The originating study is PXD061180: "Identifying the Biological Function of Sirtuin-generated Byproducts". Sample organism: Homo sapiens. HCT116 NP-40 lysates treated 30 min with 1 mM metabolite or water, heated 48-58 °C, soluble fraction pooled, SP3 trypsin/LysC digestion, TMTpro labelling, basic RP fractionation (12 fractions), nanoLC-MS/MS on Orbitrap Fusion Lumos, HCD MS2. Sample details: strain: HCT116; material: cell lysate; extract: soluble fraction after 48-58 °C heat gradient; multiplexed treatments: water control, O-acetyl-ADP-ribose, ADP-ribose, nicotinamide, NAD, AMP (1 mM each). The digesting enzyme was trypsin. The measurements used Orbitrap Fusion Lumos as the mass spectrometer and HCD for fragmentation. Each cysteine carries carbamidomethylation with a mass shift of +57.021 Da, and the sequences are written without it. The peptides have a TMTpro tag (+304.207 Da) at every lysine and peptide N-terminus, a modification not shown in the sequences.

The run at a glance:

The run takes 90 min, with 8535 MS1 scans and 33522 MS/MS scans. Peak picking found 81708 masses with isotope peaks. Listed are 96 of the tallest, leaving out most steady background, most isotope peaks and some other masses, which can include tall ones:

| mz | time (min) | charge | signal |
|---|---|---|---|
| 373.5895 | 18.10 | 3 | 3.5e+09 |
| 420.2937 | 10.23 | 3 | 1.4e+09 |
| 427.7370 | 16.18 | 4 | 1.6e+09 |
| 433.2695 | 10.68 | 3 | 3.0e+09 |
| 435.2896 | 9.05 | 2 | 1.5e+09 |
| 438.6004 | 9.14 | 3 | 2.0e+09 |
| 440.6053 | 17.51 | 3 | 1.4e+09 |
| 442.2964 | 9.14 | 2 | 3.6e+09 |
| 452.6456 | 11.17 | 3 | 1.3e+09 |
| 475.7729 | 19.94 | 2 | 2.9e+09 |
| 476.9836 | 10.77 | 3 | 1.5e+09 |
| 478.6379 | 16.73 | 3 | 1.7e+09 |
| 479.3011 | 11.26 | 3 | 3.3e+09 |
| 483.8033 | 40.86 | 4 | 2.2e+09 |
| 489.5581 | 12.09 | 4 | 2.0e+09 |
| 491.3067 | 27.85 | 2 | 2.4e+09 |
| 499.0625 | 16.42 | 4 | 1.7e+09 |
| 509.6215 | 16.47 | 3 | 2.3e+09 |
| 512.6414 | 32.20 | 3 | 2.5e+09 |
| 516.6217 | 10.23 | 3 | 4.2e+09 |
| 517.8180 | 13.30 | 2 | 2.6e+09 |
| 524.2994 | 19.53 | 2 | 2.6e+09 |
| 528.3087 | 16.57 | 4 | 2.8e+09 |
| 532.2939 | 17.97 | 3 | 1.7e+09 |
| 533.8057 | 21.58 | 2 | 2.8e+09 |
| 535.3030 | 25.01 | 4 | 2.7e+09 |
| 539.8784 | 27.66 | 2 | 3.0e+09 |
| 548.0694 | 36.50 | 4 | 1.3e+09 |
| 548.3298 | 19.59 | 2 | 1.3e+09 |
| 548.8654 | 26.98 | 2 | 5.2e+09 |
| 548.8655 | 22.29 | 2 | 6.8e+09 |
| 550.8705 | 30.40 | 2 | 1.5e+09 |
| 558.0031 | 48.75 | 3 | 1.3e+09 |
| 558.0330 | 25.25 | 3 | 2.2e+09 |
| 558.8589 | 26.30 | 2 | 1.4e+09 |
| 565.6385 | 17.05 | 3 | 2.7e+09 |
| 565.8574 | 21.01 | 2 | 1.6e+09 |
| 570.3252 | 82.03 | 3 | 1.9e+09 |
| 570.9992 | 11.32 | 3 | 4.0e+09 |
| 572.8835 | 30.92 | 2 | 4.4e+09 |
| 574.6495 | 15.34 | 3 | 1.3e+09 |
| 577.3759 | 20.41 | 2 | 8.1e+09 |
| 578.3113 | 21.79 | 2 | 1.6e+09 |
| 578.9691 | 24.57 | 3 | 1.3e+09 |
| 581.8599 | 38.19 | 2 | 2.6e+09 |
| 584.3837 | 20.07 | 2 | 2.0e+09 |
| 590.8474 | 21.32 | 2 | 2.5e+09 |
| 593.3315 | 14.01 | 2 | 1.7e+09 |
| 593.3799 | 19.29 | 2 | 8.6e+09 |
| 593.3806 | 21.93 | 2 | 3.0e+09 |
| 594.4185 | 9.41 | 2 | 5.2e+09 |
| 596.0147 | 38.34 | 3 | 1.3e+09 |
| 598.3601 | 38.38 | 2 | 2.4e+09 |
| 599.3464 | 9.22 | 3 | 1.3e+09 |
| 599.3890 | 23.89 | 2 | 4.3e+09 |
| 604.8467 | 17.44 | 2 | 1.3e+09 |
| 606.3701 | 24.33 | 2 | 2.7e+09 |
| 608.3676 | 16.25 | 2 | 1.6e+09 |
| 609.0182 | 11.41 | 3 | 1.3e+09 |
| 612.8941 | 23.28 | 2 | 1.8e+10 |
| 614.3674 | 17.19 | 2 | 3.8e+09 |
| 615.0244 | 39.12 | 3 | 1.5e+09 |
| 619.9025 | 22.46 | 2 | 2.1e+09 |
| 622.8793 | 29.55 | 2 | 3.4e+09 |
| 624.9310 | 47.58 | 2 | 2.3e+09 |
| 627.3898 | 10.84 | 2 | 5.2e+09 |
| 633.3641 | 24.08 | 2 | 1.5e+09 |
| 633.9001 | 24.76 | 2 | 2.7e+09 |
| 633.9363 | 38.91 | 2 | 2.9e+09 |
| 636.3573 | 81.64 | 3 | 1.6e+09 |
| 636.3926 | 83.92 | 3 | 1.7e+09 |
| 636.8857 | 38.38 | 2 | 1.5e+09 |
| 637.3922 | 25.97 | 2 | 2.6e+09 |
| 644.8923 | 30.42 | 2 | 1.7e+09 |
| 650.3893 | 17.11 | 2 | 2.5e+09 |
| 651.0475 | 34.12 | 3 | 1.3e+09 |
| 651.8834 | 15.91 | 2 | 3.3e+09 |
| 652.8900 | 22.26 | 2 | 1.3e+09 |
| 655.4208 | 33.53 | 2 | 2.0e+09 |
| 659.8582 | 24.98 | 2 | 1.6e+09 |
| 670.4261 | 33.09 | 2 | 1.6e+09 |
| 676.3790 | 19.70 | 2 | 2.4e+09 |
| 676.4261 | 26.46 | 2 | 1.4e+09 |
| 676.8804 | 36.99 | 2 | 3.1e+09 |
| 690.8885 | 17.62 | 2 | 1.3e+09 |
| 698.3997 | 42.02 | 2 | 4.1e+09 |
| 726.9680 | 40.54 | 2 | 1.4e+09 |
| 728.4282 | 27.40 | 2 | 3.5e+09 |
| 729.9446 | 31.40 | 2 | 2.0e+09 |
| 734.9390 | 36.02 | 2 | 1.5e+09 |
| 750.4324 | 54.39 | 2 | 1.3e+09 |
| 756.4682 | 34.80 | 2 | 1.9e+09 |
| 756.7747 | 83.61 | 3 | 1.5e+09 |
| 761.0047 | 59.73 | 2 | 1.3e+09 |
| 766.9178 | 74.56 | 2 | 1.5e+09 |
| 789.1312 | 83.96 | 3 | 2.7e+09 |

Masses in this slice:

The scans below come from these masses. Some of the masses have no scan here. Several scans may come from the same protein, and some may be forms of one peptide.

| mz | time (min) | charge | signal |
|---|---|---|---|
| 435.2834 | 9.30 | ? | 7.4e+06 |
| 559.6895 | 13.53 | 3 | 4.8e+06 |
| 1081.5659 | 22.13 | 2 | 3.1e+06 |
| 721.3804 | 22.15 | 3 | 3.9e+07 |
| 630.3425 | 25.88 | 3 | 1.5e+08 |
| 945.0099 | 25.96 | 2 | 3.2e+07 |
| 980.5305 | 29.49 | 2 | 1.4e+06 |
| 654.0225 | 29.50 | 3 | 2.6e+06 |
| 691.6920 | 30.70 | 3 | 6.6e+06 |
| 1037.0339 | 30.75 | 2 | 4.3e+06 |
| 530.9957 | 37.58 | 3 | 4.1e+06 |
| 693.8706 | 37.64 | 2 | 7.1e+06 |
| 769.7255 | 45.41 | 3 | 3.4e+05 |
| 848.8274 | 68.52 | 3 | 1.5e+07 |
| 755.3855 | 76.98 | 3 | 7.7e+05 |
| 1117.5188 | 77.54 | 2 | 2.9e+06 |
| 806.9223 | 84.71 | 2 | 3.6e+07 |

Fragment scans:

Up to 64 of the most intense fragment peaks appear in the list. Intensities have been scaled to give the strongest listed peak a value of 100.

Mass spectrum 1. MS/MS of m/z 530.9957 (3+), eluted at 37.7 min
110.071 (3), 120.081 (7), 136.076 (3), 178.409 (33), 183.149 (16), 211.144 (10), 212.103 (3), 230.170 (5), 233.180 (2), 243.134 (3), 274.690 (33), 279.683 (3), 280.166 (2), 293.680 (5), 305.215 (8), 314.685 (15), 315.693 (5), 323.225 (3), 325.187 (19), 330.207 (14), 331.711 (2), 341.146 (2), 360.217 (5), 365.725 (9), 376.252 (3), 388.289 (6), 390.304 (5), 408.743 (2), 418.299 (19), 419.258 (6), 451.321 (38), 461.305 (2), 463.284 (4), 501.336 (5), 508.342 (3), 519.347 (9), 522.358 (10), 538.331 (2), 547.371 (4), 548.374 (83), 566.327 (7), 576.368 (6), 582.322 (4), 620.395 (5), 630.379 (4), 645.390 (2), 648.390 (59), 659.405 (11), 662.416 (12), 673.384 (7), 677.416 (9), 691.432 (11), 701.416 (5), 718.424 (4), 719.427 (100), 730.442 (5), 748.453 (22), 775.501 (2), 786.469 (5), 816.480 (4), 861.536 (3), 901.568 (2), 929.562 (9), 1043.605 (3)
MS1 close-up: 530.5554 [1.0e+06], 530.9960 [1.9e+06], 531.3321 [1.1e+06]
Peptide matches:
1) LTEAPLNPK (confidence 99%)
Fragment ions:
183.149	internal-PL-CO
211.144	internal-PL
212.103	internal-NP
274.690	y2^2
305.215	intact tag
325.187	internal-PLN
331.711	y3^2
390.304	a1
418.299	b1
451.321	y1
501.336	b2-H2O
519.347	b2
548.374	y2
620.395	a3
630.379	b3-H2O
645.390	y3-NH3
648.390	b3
662.416	y3
691.432	a4
701.416	b4-H2O
719.427	b4
775.501	y4
816.480	b5
901.568	a6
929.562	b6
1043.605	b7

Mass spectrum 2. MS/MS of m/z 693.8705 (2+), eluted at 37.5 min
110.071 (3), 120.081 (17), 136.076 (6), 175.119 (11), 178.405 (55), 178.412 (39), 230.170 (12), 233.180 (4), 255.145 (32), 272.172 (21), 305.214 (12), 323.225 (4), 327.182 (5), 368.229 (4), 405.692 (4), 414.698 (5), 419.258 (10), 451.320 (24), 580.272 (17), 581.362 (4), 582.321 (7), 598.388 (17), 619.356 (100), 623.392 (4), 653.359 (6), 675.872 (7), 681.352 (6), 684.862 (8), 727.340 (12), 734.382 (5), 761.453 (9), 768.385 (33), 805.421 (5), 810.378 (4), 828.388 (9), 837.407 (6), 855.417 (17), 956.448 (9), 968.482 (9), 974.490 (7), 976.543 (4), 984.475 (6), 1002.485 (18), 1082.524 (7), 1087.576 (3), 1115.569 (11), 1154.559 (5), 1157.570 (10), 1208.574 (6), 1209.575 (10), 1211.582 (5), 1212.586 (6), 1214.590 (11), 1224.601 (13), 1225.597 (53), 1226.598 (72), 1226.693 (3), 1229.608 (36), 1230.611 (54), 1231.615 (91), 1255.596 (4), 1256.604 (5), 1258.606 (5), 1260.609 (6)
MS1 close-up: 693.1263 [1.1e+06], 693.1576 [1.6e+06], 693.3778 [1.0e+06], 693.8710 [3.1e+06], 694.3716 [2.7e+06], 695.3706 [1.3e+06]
Peptide matches:
1) NYADSFLPR (confidence 99%)
Fragment ions:
120.081	imm. F
136.076	imm. Y
175.119	y1
255.145	y2-NH3
272.172	y2
305.214	intact tag
368.229	y3-NH3
419.258	b1
582.321	b2
619.356	y5
653.359	b3
684.862	precursor-H2O^2
734.382	y6
768.385	b4
805.421	y7
837.407	b5-H2O
855.417	b5
968.482	y8
974.490	a6
984.475	b6-H2O
1002.485	b6
1087.576	a7
1115.569	b7

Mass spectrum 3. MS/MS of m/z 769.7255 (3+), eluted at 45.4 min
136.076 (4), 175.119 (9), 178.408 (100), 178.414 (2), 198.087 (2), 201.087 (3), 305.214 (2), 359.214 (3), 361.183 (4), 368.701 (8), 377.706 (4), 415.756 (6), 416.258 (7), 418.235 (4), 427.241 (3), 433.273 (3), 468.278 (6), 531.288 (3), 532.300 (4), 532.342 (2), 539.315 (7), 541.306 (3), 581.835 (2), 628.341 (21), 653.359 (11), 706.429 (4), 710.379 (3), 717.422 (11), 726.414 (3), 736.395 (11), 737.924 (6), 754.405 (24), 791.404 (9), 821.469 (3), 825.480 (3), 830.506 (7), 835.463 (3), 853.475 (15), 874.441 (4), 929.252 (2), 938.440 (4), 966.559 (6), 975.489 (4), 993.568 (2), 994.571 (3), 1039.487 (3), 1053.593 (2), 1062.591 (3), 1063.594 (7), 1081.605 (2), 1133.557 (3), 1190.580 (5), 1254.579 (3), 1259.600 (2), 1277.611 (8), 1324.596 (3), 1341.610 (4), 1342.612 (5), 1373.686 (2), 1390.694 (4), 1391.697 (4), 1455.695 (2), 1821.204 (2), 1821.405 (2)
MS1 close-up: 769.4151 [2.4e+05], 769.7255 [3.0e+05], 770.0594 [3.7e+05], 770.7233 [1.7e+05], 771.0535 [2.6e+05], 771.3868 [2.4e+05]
Peptide matches:
1) YANTVLSGGTTM(+15.99)YPGIADR (confidence 99%)
Fragment ions:
136.076	imm. Y
175.119	y1
305.214	intact tag
361.183	y3
468.278	b1
531.288	y5
539.315	b2
628.341	y6
653.359	b3
726.414	a4
736.395	b4-H2O
754.405	b4
791.404	y7
825.480	a5
835.463	b5-H2O
853.475	b5
874.441	y8-CH4SO
938.440	y8
966.559	b6
975.489	y9-CH4SO
1039.487	y9
1053.593	b7
1133.557	y11-CH4SO
1190.580	y12-CH4SO
1254.579	y12
1277.611	y13-CH4SO
1341.610	y13
1342.612	y13 isotope
1390.694	y14-CH4SO
1391.697	y14-CH4SO isotope

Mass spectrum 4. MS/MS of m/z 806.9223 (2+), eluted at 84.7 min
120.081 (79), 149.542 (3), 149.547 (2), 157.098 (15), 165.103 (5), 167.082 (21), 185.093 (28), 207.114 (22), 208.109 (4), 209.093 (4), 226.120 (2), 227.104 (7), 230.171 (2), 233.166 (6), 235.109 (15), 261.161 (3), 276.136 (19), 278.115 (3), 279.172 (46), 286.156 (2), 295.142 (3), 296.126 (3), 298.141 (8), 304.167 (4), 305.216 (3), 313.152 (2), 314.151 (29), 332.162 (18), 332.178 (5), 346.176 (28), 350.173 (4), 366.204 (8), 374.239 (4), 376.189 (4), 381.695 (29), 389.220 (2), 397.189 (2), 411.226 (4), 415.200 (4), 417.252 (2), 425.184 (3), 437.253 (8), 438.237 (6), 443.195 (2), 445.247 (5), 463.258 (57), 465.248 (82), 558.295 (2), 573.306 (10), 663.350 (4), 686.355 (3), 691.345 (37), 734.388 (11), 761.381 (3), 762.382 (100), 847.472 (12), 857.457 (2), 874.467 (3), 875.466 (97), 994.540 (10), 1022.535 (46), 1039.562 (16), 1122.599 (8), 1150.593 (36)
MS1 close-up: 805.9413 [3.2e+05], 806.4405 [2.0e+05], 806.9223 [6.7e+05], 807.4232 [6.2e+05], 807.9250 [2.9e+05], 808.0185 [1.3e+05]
Peptide matches:
1) CPEALFQPSFL (confidence 70%)
2) CPEAIFQPSFL (confidence 30%)
These differ only by I and L, which have the same mass.
Fragment ions for the first candidate:
120.081	imm. F
157.098	internal-PS-CO
167.082	internal-PS-H2O
185.093	internal-PS
207.114	internal-SF-CO
209.093	internal-PE-H2O
226.120	internal-QP
227.104	internal-PE
235.109	internal-SF
261.161	y2-H2O
276.136	internal-FQ
279.172	y2
295.142	internal-QPS-H2O
298.141	internal-PEA
305.216	intact tag
313.152	internal-QPS
314.151	internal-PSF-H2O
332.162	internal-PSF
366.204	y3
389.220	internal-LFQ
411.226	internal-PEAL
437.253	a1
445.247	y4-H2O
463.258	y4
465.248	b1
558.295	internal-PEALF
573.306	y5-H2O
663.350	a3
686.355	internal-PEALFQ
691.345	b3
734.388	a4
762.382	b4
847.472	a5
857.457	b5-H2O
875.466	b5
994.540	a6
1022.535	b6
1122.599	a7
1150.593	b7

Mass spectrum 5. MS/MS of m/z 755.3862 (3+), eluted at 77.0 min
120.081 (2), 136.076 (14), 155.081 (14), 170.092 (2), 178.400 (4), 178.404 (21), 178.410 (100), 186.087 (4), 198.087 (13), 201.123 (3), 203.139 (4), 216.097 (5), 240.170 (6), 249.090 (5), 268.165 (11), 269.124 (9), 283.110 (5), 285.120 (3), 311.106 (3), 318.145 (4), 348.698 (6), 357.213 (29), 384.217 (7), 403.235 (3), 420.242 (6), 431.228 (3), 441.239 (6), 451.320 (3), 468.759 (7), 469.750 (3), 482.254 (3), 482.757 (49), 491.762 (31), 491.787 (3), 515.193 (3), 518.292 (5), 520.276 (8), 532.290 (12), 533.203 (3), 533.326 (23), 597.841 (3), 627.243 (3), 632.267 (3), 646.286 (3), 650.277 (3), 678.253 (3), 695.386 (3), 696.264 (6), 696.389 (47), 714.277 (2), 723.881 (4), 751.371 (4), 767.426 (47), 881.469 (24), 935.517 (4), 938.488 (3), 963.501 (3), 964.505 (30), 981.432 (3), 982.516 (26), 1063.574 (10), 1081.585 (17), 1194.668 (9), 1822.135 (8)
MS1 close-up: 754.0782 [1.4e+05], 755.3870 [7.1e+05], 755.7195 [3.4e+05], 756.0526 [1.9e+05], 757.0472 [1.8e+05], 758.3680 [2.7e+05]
Peptide matches:
1) DLYANTVLSGGTTM(+15.99)YPGIA (confidence 99%)
Fragment ions:
136.076	imm. Y
155.081	internal-PG
186.087	internal-AN
198.087	internal-NT-H2O
201.123	internal-TV
203.139	y2
216.097	internal-NT
249.090	internal-TM(+15.99)
268.165	internal-PGI
283.110	internal-M(+15.99)Y-CO
311.106	internal-M(+15.99)Y
318.145	internal-YPG
357.213	y4
420.242	b1
431.228	internal-YPGI
520.276	y5
533.326	b2
696.389	b3
767.426	b4
881.469	b5
964.505	b6-H2O
982.516	b6
1063.574	b7-H2O
1081.585	b7
1194.668	b8

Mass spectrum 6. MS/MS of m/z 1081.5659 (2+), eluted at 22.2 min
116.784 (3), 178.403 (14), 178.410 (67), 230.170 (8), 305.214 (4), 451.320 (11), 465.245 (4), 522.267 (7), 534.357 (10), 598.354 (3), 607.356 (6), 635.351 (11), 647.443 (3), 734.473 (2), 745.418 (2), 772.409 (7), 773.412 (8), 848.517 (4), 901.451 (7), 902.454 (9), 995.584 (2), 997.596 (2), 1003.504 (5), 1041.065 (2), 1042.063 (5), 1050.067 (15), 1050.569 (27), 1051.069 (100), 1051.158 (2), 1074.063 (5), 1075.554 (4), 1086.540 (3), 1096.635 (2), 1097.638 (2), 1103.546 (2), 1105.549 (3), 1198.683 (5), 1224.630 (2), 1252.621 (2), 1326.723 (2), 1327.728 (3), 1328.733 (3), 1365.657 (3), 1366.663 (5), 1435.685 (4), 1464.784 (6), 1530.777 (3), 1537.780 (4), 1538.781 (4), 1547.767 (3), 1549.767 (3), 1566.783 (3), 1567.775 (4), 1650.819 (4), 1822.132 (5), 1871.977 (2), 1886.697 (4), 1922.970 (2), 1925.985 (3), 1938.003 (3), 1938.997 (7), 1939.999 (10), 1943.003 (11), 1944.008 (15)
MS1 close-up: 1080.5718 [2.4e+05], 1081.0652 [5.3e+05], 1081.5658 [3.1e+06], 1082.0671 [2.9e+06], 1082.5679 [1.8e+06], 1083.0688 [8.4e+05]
Peptide matches:
1) CGIHETTFNSIM(+15.99)K (confidence 90%)
Fragment ions:
305.214	intact tag
451.320	y1
465.245	b1
522.267	b2
534.357	y2-CH4SO
598.354	y2
607.356	a3
635.351	b3
647.443	y3-CH4SO
734.473	y4-CH4SO
772.409	b4
848.517	y5-CH4SO
901.451	b5
995.584	y6-CH4SO
1075.554	a7
1096.635	y7-CH4SO
1097.638	y7-CH4SO isotope
1103.546	b7
1326.723	y9-CH4SO
1327.728	y9-CH4SO isotope
1328.733	y9-CH4SO 2nd isotope

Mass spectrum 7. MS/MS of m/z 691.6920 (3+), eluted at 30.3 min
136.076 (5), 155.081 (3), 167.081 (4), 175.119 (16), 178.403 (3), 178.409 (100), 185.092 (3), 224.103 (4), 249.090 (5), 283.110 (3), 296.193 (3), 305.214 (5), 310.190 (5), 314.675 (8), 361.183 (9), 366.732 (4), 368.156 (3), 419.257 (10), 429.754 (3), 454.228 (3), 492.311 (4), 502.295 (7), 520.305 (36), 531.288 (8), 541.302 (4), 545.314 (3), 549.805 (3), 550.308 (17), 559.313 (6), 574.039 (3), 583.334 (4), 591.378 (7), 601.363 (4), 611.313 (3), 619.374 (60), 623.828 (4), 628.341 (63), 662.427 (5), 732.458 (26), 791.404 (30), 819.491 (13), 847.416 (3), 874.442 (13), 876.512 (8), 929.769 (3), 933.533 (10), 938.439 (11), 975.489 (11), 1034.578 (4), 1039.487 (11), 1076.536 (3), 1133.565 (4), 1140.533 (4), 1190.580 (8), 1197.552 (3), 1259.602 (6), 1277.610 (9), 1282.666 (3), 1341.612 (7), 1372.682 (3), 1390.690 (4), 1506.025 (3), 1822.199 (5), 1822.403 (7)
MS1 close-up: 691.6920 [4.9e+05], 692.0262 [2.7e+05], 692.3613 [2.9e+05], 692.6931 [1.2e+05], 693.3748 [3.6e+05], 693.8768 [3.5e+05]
Relative to scan 3, this peptide measures about 234.10 Da lighter. Shared peaks include scan 3's y1, y3, y5, y6, y7, y8, y9 and y13. Shifted by that mass: that scan's b3 to 419.257 (b1 here), b4 to 520.305 (b2 here), b5 to 619.374 (b3 here), b6 to 732.458 (b4 here), b7 to 819.491 (b5 here).
Peptide matches:
1) NTVLSGGTTM(+15.99)YPGIADR (confidence 99%)
Fragment ions:
136.076	imm. Y
155.081	internal-PG
175.119	y1
249.090	internal-TM(+15.99)
305.214	intact tag
314.675	y6^2
361.183	y3
419.257	b1
454.228	internal-PGIAD
492.311	a2
502.295	b2-H2O
520.305	b2
531.288	y5
591.378	a3
601.363	b3-H2O
611.313	y6-NH3
619.374	b3
628.341	y6
732.458	b4
791.404	y7
819.491	b5
874.442	y8-CH4SO
876.512	b6
933.533	b7
938.439	y8
975.489	y9-CH4SO
1034.578	b8
1039.487	y9
1076.536	y10-CH4SO
1133.565	y11-CH4SO
1140.533	y10
1190.580	y12-CH4SO
1197.552	y11
1277.610	y13-CH4SO
1282.666	b10
1341.612	y13
1390.690	y14-CH4SO

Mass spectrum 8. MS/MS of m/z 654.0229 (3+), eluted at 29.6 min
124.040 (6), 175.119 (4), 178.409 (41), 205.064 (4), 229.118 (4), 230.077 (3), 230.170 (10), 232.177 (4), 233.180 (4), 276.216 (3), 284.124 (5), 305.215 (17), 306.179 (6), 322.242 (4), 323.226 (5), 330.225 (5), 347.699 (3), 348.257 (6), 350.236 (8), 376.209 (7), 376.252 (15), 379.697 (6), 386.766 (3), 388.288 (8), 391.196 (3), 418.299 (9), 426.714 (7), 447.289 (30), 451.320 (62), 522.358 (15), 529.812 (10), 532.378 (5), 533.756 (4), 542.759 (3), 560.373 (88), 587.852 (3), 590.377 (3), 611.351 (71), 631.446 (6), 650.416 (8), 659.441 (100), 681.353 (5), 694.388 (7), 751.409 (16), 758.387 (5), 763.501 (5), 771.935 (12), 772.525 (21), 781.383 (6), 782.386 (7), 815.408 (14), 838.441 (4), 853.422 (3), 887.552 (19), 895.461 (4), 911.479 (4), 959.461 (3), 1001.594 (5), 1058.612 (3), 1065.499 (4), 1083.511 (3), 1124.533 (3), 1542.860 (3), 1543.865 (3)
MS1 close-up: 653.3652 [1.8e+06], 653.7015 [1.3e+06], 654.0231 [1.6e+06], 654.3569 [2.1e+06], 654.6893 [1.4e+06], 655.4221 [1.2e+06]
Peptide matches:
1) AALVIDNGSGM(+15.99)CK (confidence 99%)
Fragment ions:
205.064	internal-GM(+15.99)
229.118	internal-ID
230.077	internal-DN
305.215	intact tag
306.179	y2^2
347.699	y3-CH4SO^2
348.257	a1
376.252	b1
379.697	y3^2
447.289	b2
451.320	y1
532.378	a3
560.373	b3
611.351	y2
631.446	a4
659.441	b4
694.388	y3-CH4SO
751.409	y4-CH4SO
758.387	y3
772.525	b5
815.408	y4
838.441	y5-CH4SO
887.552	b6
895.461	y6-CH4SO
959.461	y6
1001.594	b7
1058.612	b8
1124.533	y8-CH4SO

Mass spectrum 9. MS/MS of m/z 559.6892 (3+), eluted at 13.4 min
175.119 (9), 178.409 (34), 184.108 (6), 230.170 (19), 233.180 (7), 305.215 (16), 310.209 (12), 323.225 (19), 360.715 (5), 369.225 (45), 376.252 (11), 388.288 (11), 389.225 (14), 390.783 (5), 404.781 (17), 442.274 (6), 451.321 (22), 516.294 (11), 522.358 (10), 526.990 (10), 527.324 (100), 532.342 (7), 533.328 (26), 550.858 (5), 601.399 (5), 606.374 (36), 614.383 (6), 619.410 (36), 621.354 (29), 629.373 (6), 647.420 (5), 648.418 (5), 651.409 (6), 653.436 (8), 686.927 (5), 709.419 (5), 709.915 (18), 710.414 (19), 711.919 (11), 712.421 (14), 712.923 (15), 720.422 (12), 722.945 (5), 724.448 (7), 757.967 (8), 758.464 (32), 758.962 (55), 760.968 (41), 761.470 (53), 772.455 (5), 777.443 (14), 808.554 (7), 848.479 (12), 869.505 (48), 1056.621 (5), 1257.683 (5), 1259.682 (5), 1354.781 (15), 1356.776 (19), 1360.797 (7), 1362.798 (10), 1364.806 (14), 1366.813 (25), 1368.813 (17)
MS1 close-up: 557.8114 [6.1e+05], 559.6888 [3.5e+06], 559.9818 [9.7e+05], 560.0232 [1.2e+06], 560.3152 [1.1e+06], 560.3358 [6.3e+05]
Peptide matches:
1) AKPGTYK (confidence 90%)
Fragment ions:
305.215	intact tag
376.252	b1
404.781	b2^2
451.321	y1
532.342	b5^2
614.383	y2
651.409	y6^2
772.455	y4
808.554	b2
869.505	y5

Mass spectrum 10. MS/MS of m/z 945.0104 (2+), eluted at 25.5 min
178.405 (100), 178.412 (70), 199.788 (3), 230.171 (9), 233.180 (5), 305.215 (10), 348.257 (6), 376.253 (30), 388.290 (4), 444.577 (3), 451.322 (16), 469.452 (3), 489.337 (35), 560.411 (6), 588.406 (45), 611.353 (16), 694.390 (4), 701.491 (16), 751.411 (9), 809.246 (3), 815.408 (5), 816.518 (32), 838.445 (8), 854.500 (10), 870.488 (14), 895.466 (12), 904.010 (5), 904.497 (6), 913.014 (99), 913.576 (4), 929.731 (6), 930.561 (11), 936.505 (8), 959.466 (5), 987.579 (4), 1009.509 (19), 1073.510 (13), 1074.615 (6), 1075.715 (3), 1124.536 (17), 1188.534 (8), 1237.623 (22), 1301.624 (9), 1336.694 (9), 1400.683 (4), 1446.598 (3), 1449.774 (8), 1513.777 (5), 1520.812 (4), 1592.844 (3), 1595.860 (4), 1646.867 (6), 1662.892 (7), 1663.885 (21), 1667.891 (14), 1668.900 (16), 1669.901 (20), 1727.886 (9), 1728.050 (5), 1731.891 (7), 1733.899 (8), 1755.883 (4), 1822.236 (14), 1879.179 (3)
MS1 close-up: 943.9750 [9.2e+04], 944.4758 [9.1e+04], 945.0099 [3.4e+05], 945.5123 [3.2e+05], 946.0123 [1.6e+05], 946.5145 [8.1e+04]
Against scan 8, the neutral mass is about 71.04 Da lighter. The peaks in common include that scan's b1, y1, y2, y4 and y6. Moved by the same mass: scan 8's b3 to 489.337 (b2 here), b4 to 588.406 (b3 here), b5 to 701.491 (b4 here), b6 to 816.518 (b5 here), b7 to 930.561 (b6 here).
Peptide matches:
1) ALVIDNGSGM(+15.99)CK (confidence 99%)
Fragment ions:
305.215	intact tag
348.257	a1
376.253	b1
451.322	y1
489.337	b2
560.411	a3
588.406	b3
611.353	y2
694.390	y3-CH4SO
701.491	b4
751.411	y4-CH4SO
815.408	y4
816.518	b5
838.445	y5-CH4SO
895.466	y6-CH4SO
913.014	precursor-CH4SO^2
930.561	b6
936.505	precursor-NH3^2
959.466	y6
987.579	b7
1009.509	y7-CH4SO
1073.510	y7
1074.615	b8
1124.536	y8-CH4SO
1188.534	y8
1237.623	y9-CH4SO
1301.624	y9
1336.694	y10-CH4SO
1400.683	y10
1449.774	y11-CH4SO
1513.777	y11

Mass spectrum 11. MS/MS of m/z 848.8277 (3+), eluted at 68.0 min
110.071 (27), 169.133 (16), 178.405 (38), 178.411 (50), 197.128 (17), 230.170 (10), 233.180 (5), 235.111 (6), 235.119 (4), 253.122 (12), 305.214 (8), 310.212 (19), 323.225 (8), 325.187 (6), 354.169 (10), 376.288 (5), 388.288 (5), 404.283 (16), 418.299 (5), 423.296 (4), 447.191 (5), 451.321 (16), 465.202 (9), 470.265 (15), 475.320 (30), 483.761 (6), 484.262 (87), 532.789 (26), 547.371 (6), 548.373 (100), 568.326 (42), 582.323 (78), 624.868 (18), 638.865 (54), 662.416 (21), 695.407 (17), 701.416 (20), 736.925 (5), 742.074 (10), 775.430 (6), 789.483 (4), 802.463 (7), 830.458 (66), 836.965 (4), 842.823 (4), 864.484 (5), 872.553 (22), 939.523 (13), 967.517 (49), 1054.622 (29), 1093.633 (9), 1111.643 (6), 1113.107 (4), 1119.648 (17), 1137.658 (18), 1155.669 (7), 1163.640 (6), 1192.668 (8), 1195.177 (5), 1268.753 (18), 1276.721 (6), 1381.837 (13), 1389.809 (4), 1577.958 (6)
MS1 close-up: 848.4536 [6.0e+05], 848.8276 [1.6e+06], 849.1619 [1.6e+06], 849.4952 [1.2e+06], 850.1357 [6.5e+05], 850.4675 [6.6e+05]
Relative to scan 1, this peptide measures about 953.50 Da heavier. The peaks in common include that scan's y1, y2 and y3.
Peptide matches:
1) VAPEEHPVLLT(-18.01)EAPLNPK (confidence 65%)
2) VAPEEHPVLLTE(-18.01)APLNPK (confidence 25%)
Same sequence; the site is what is uncertain.
Fragment ions for the first candidate:
110.071	imm. H
169.133	internal-PV-CO
197.128	internal-PV
235.119	internal-HP
305.214	intact tag
310.212	internal-PVL
325.187	internal-PLN
376.288	a1
404.283	b1
423.296	internal-PVLL
451.321	y1
475.320	b2
484.262	b6^2
532.789	b7^2
548.373	y2
582.323	b8^2
638.865	b9^2
662.416	y3
695.407	b10^2
701.416	b4
736.925	b11^2
789.483	y12^2
802.463	a5
830.458	b5
836.965	b13^2
842.823	precursor-H2O^3
872.553	y5
939.523	a6
967.517	b6
1054.622	y7-H2O
1137.658	y8-H2O
1155.669	y8
1163.640	b8
1268.753	y9
1276.721	b9
1381.837	y10
1389.809	b10
1577.958	y12

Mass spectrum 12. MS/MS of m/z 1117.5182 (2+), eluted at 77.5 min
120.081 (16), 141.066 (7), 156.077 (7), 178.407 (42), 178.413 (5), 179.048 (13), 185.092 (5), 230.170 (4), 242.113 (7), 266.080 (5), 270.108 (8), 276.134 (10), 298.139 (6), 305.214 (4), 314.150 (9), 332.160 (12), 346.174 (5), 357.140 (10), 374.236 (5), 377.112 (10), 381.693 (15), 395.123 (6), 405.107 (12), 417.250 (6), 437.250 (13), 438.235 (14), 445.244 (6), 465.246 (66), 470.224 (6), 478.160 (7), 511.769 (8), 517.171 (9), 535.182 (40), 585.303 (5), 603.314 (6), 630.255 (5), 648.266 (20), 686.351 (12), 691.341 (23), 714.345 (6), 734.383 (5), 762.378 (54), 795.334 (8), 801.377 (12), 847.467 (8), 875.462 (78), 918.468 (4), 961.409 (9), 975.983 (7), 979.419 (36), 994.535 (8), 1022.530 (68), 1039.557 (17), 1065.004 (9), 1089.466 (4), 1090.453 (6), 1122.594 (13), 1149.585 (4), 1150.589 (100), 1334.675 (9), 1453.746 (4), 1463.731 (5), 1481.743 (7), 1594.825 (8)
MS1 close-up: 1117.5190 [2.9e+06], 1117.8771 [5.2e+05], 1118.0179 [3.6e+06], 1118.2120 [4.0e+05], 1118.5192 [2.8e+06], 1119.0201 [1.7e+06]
Peptide matches:
1) CPEALFQPSFLGMESCG (confidence 99%)
Fragment ions:
120.081	imm. F
185.092	internal-PS
276.134	internal-FQ
298.139	internal-PEA
305.214	intact tag
314.150	internal-PSF-H2O
332.160	internal-PSF
377.112	internal-ESC
437.250	a1
445.244	internal-PSFL
465.246	b1
686.351	internal-PEALFQ
691.341	b3
734.383	a4
762.378	b4
847.467	a5
875.462	b5
994.535	a6
1022.530	b6
1122.594	a7
1150.589	b7
1334.675	b9
1453.746	a10
1463.731	b10-H2O
1481.743	b10
1594.825	b11

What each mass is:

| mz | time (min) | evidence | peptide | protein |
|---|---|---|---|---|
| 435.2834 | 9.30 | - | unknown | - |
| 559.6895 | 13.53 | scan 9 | AKPGTYK | NOMO1 (or a close relative) |
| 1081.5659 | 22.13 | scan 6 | CGIHETTFNSIM(+15.99)K | ACTG1 (or a close relative) |
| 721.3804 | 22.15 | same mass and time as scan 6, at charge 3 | CGIHETTFNSIM(+15.99)K | ACTG1 (or a close relative) |
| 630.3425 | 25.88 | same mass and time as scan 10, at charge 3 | ALVIDNGSGM(+15.99)CK | ACTG1 |
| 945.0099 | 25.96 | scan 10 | ALVIDNGSGM(+15.99)CK | ACTG1 |
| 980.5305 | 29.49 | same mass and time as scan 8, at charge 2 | AALVIDNGSGM(+15.99)CK | ACTG1 |
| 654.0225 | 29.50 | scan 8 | AALVIDNGSGM(+15.99)CK | ACTG1 |
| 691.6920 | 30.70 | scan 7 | NTVLSGGTTM(+15.99)YPGIADR | ACTG1 (or a close relative) |
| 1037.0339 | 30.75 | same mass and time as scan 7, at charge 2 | NTVLSGGTTM(+15.99)YPGIADR | ACTG1 (or a close relative) |
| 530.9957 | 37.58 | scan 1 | LTEAPLNPK | ACTG1 (or a close relative) |
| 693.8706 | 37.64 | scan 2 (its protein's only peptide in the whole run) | NYADSFLPR | EEFSEC (rests on one peptide) |
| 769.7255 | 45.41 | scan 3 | YANTVLSGGTTM(+15.99)YPGIADR | ACTG1 (or a close relative) |
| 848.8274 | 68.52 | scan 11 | VAPEEHPVLLT(-18.01)EAPLNPK (site uncertain) | ACTG1 (or a close relative) |
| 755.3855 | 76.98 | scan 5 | DLYANTVLSGGTTM(+15.99)YPGIA | ACTG1 (or a close relative) |
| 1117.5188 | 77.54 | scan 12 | CPEALFQPSFLGMESCG | ACTG1 (or a close relative) |
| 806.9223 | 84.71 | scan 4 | CPEALFQPSFL (I or L uncertain) | ACTG1 (or a close relative) |

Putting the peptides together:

- Scans 1, 3, 4, 5, 6, 7, 8, 10, 11 and 12: 10 peptides of Actin, cytoplasmic 2 (ACTG1, P63261). These scans cover residues 6-18, 96-113, 257-284 and 292-312 of its 375 residues. 8 of the peptides could also come from a close relative.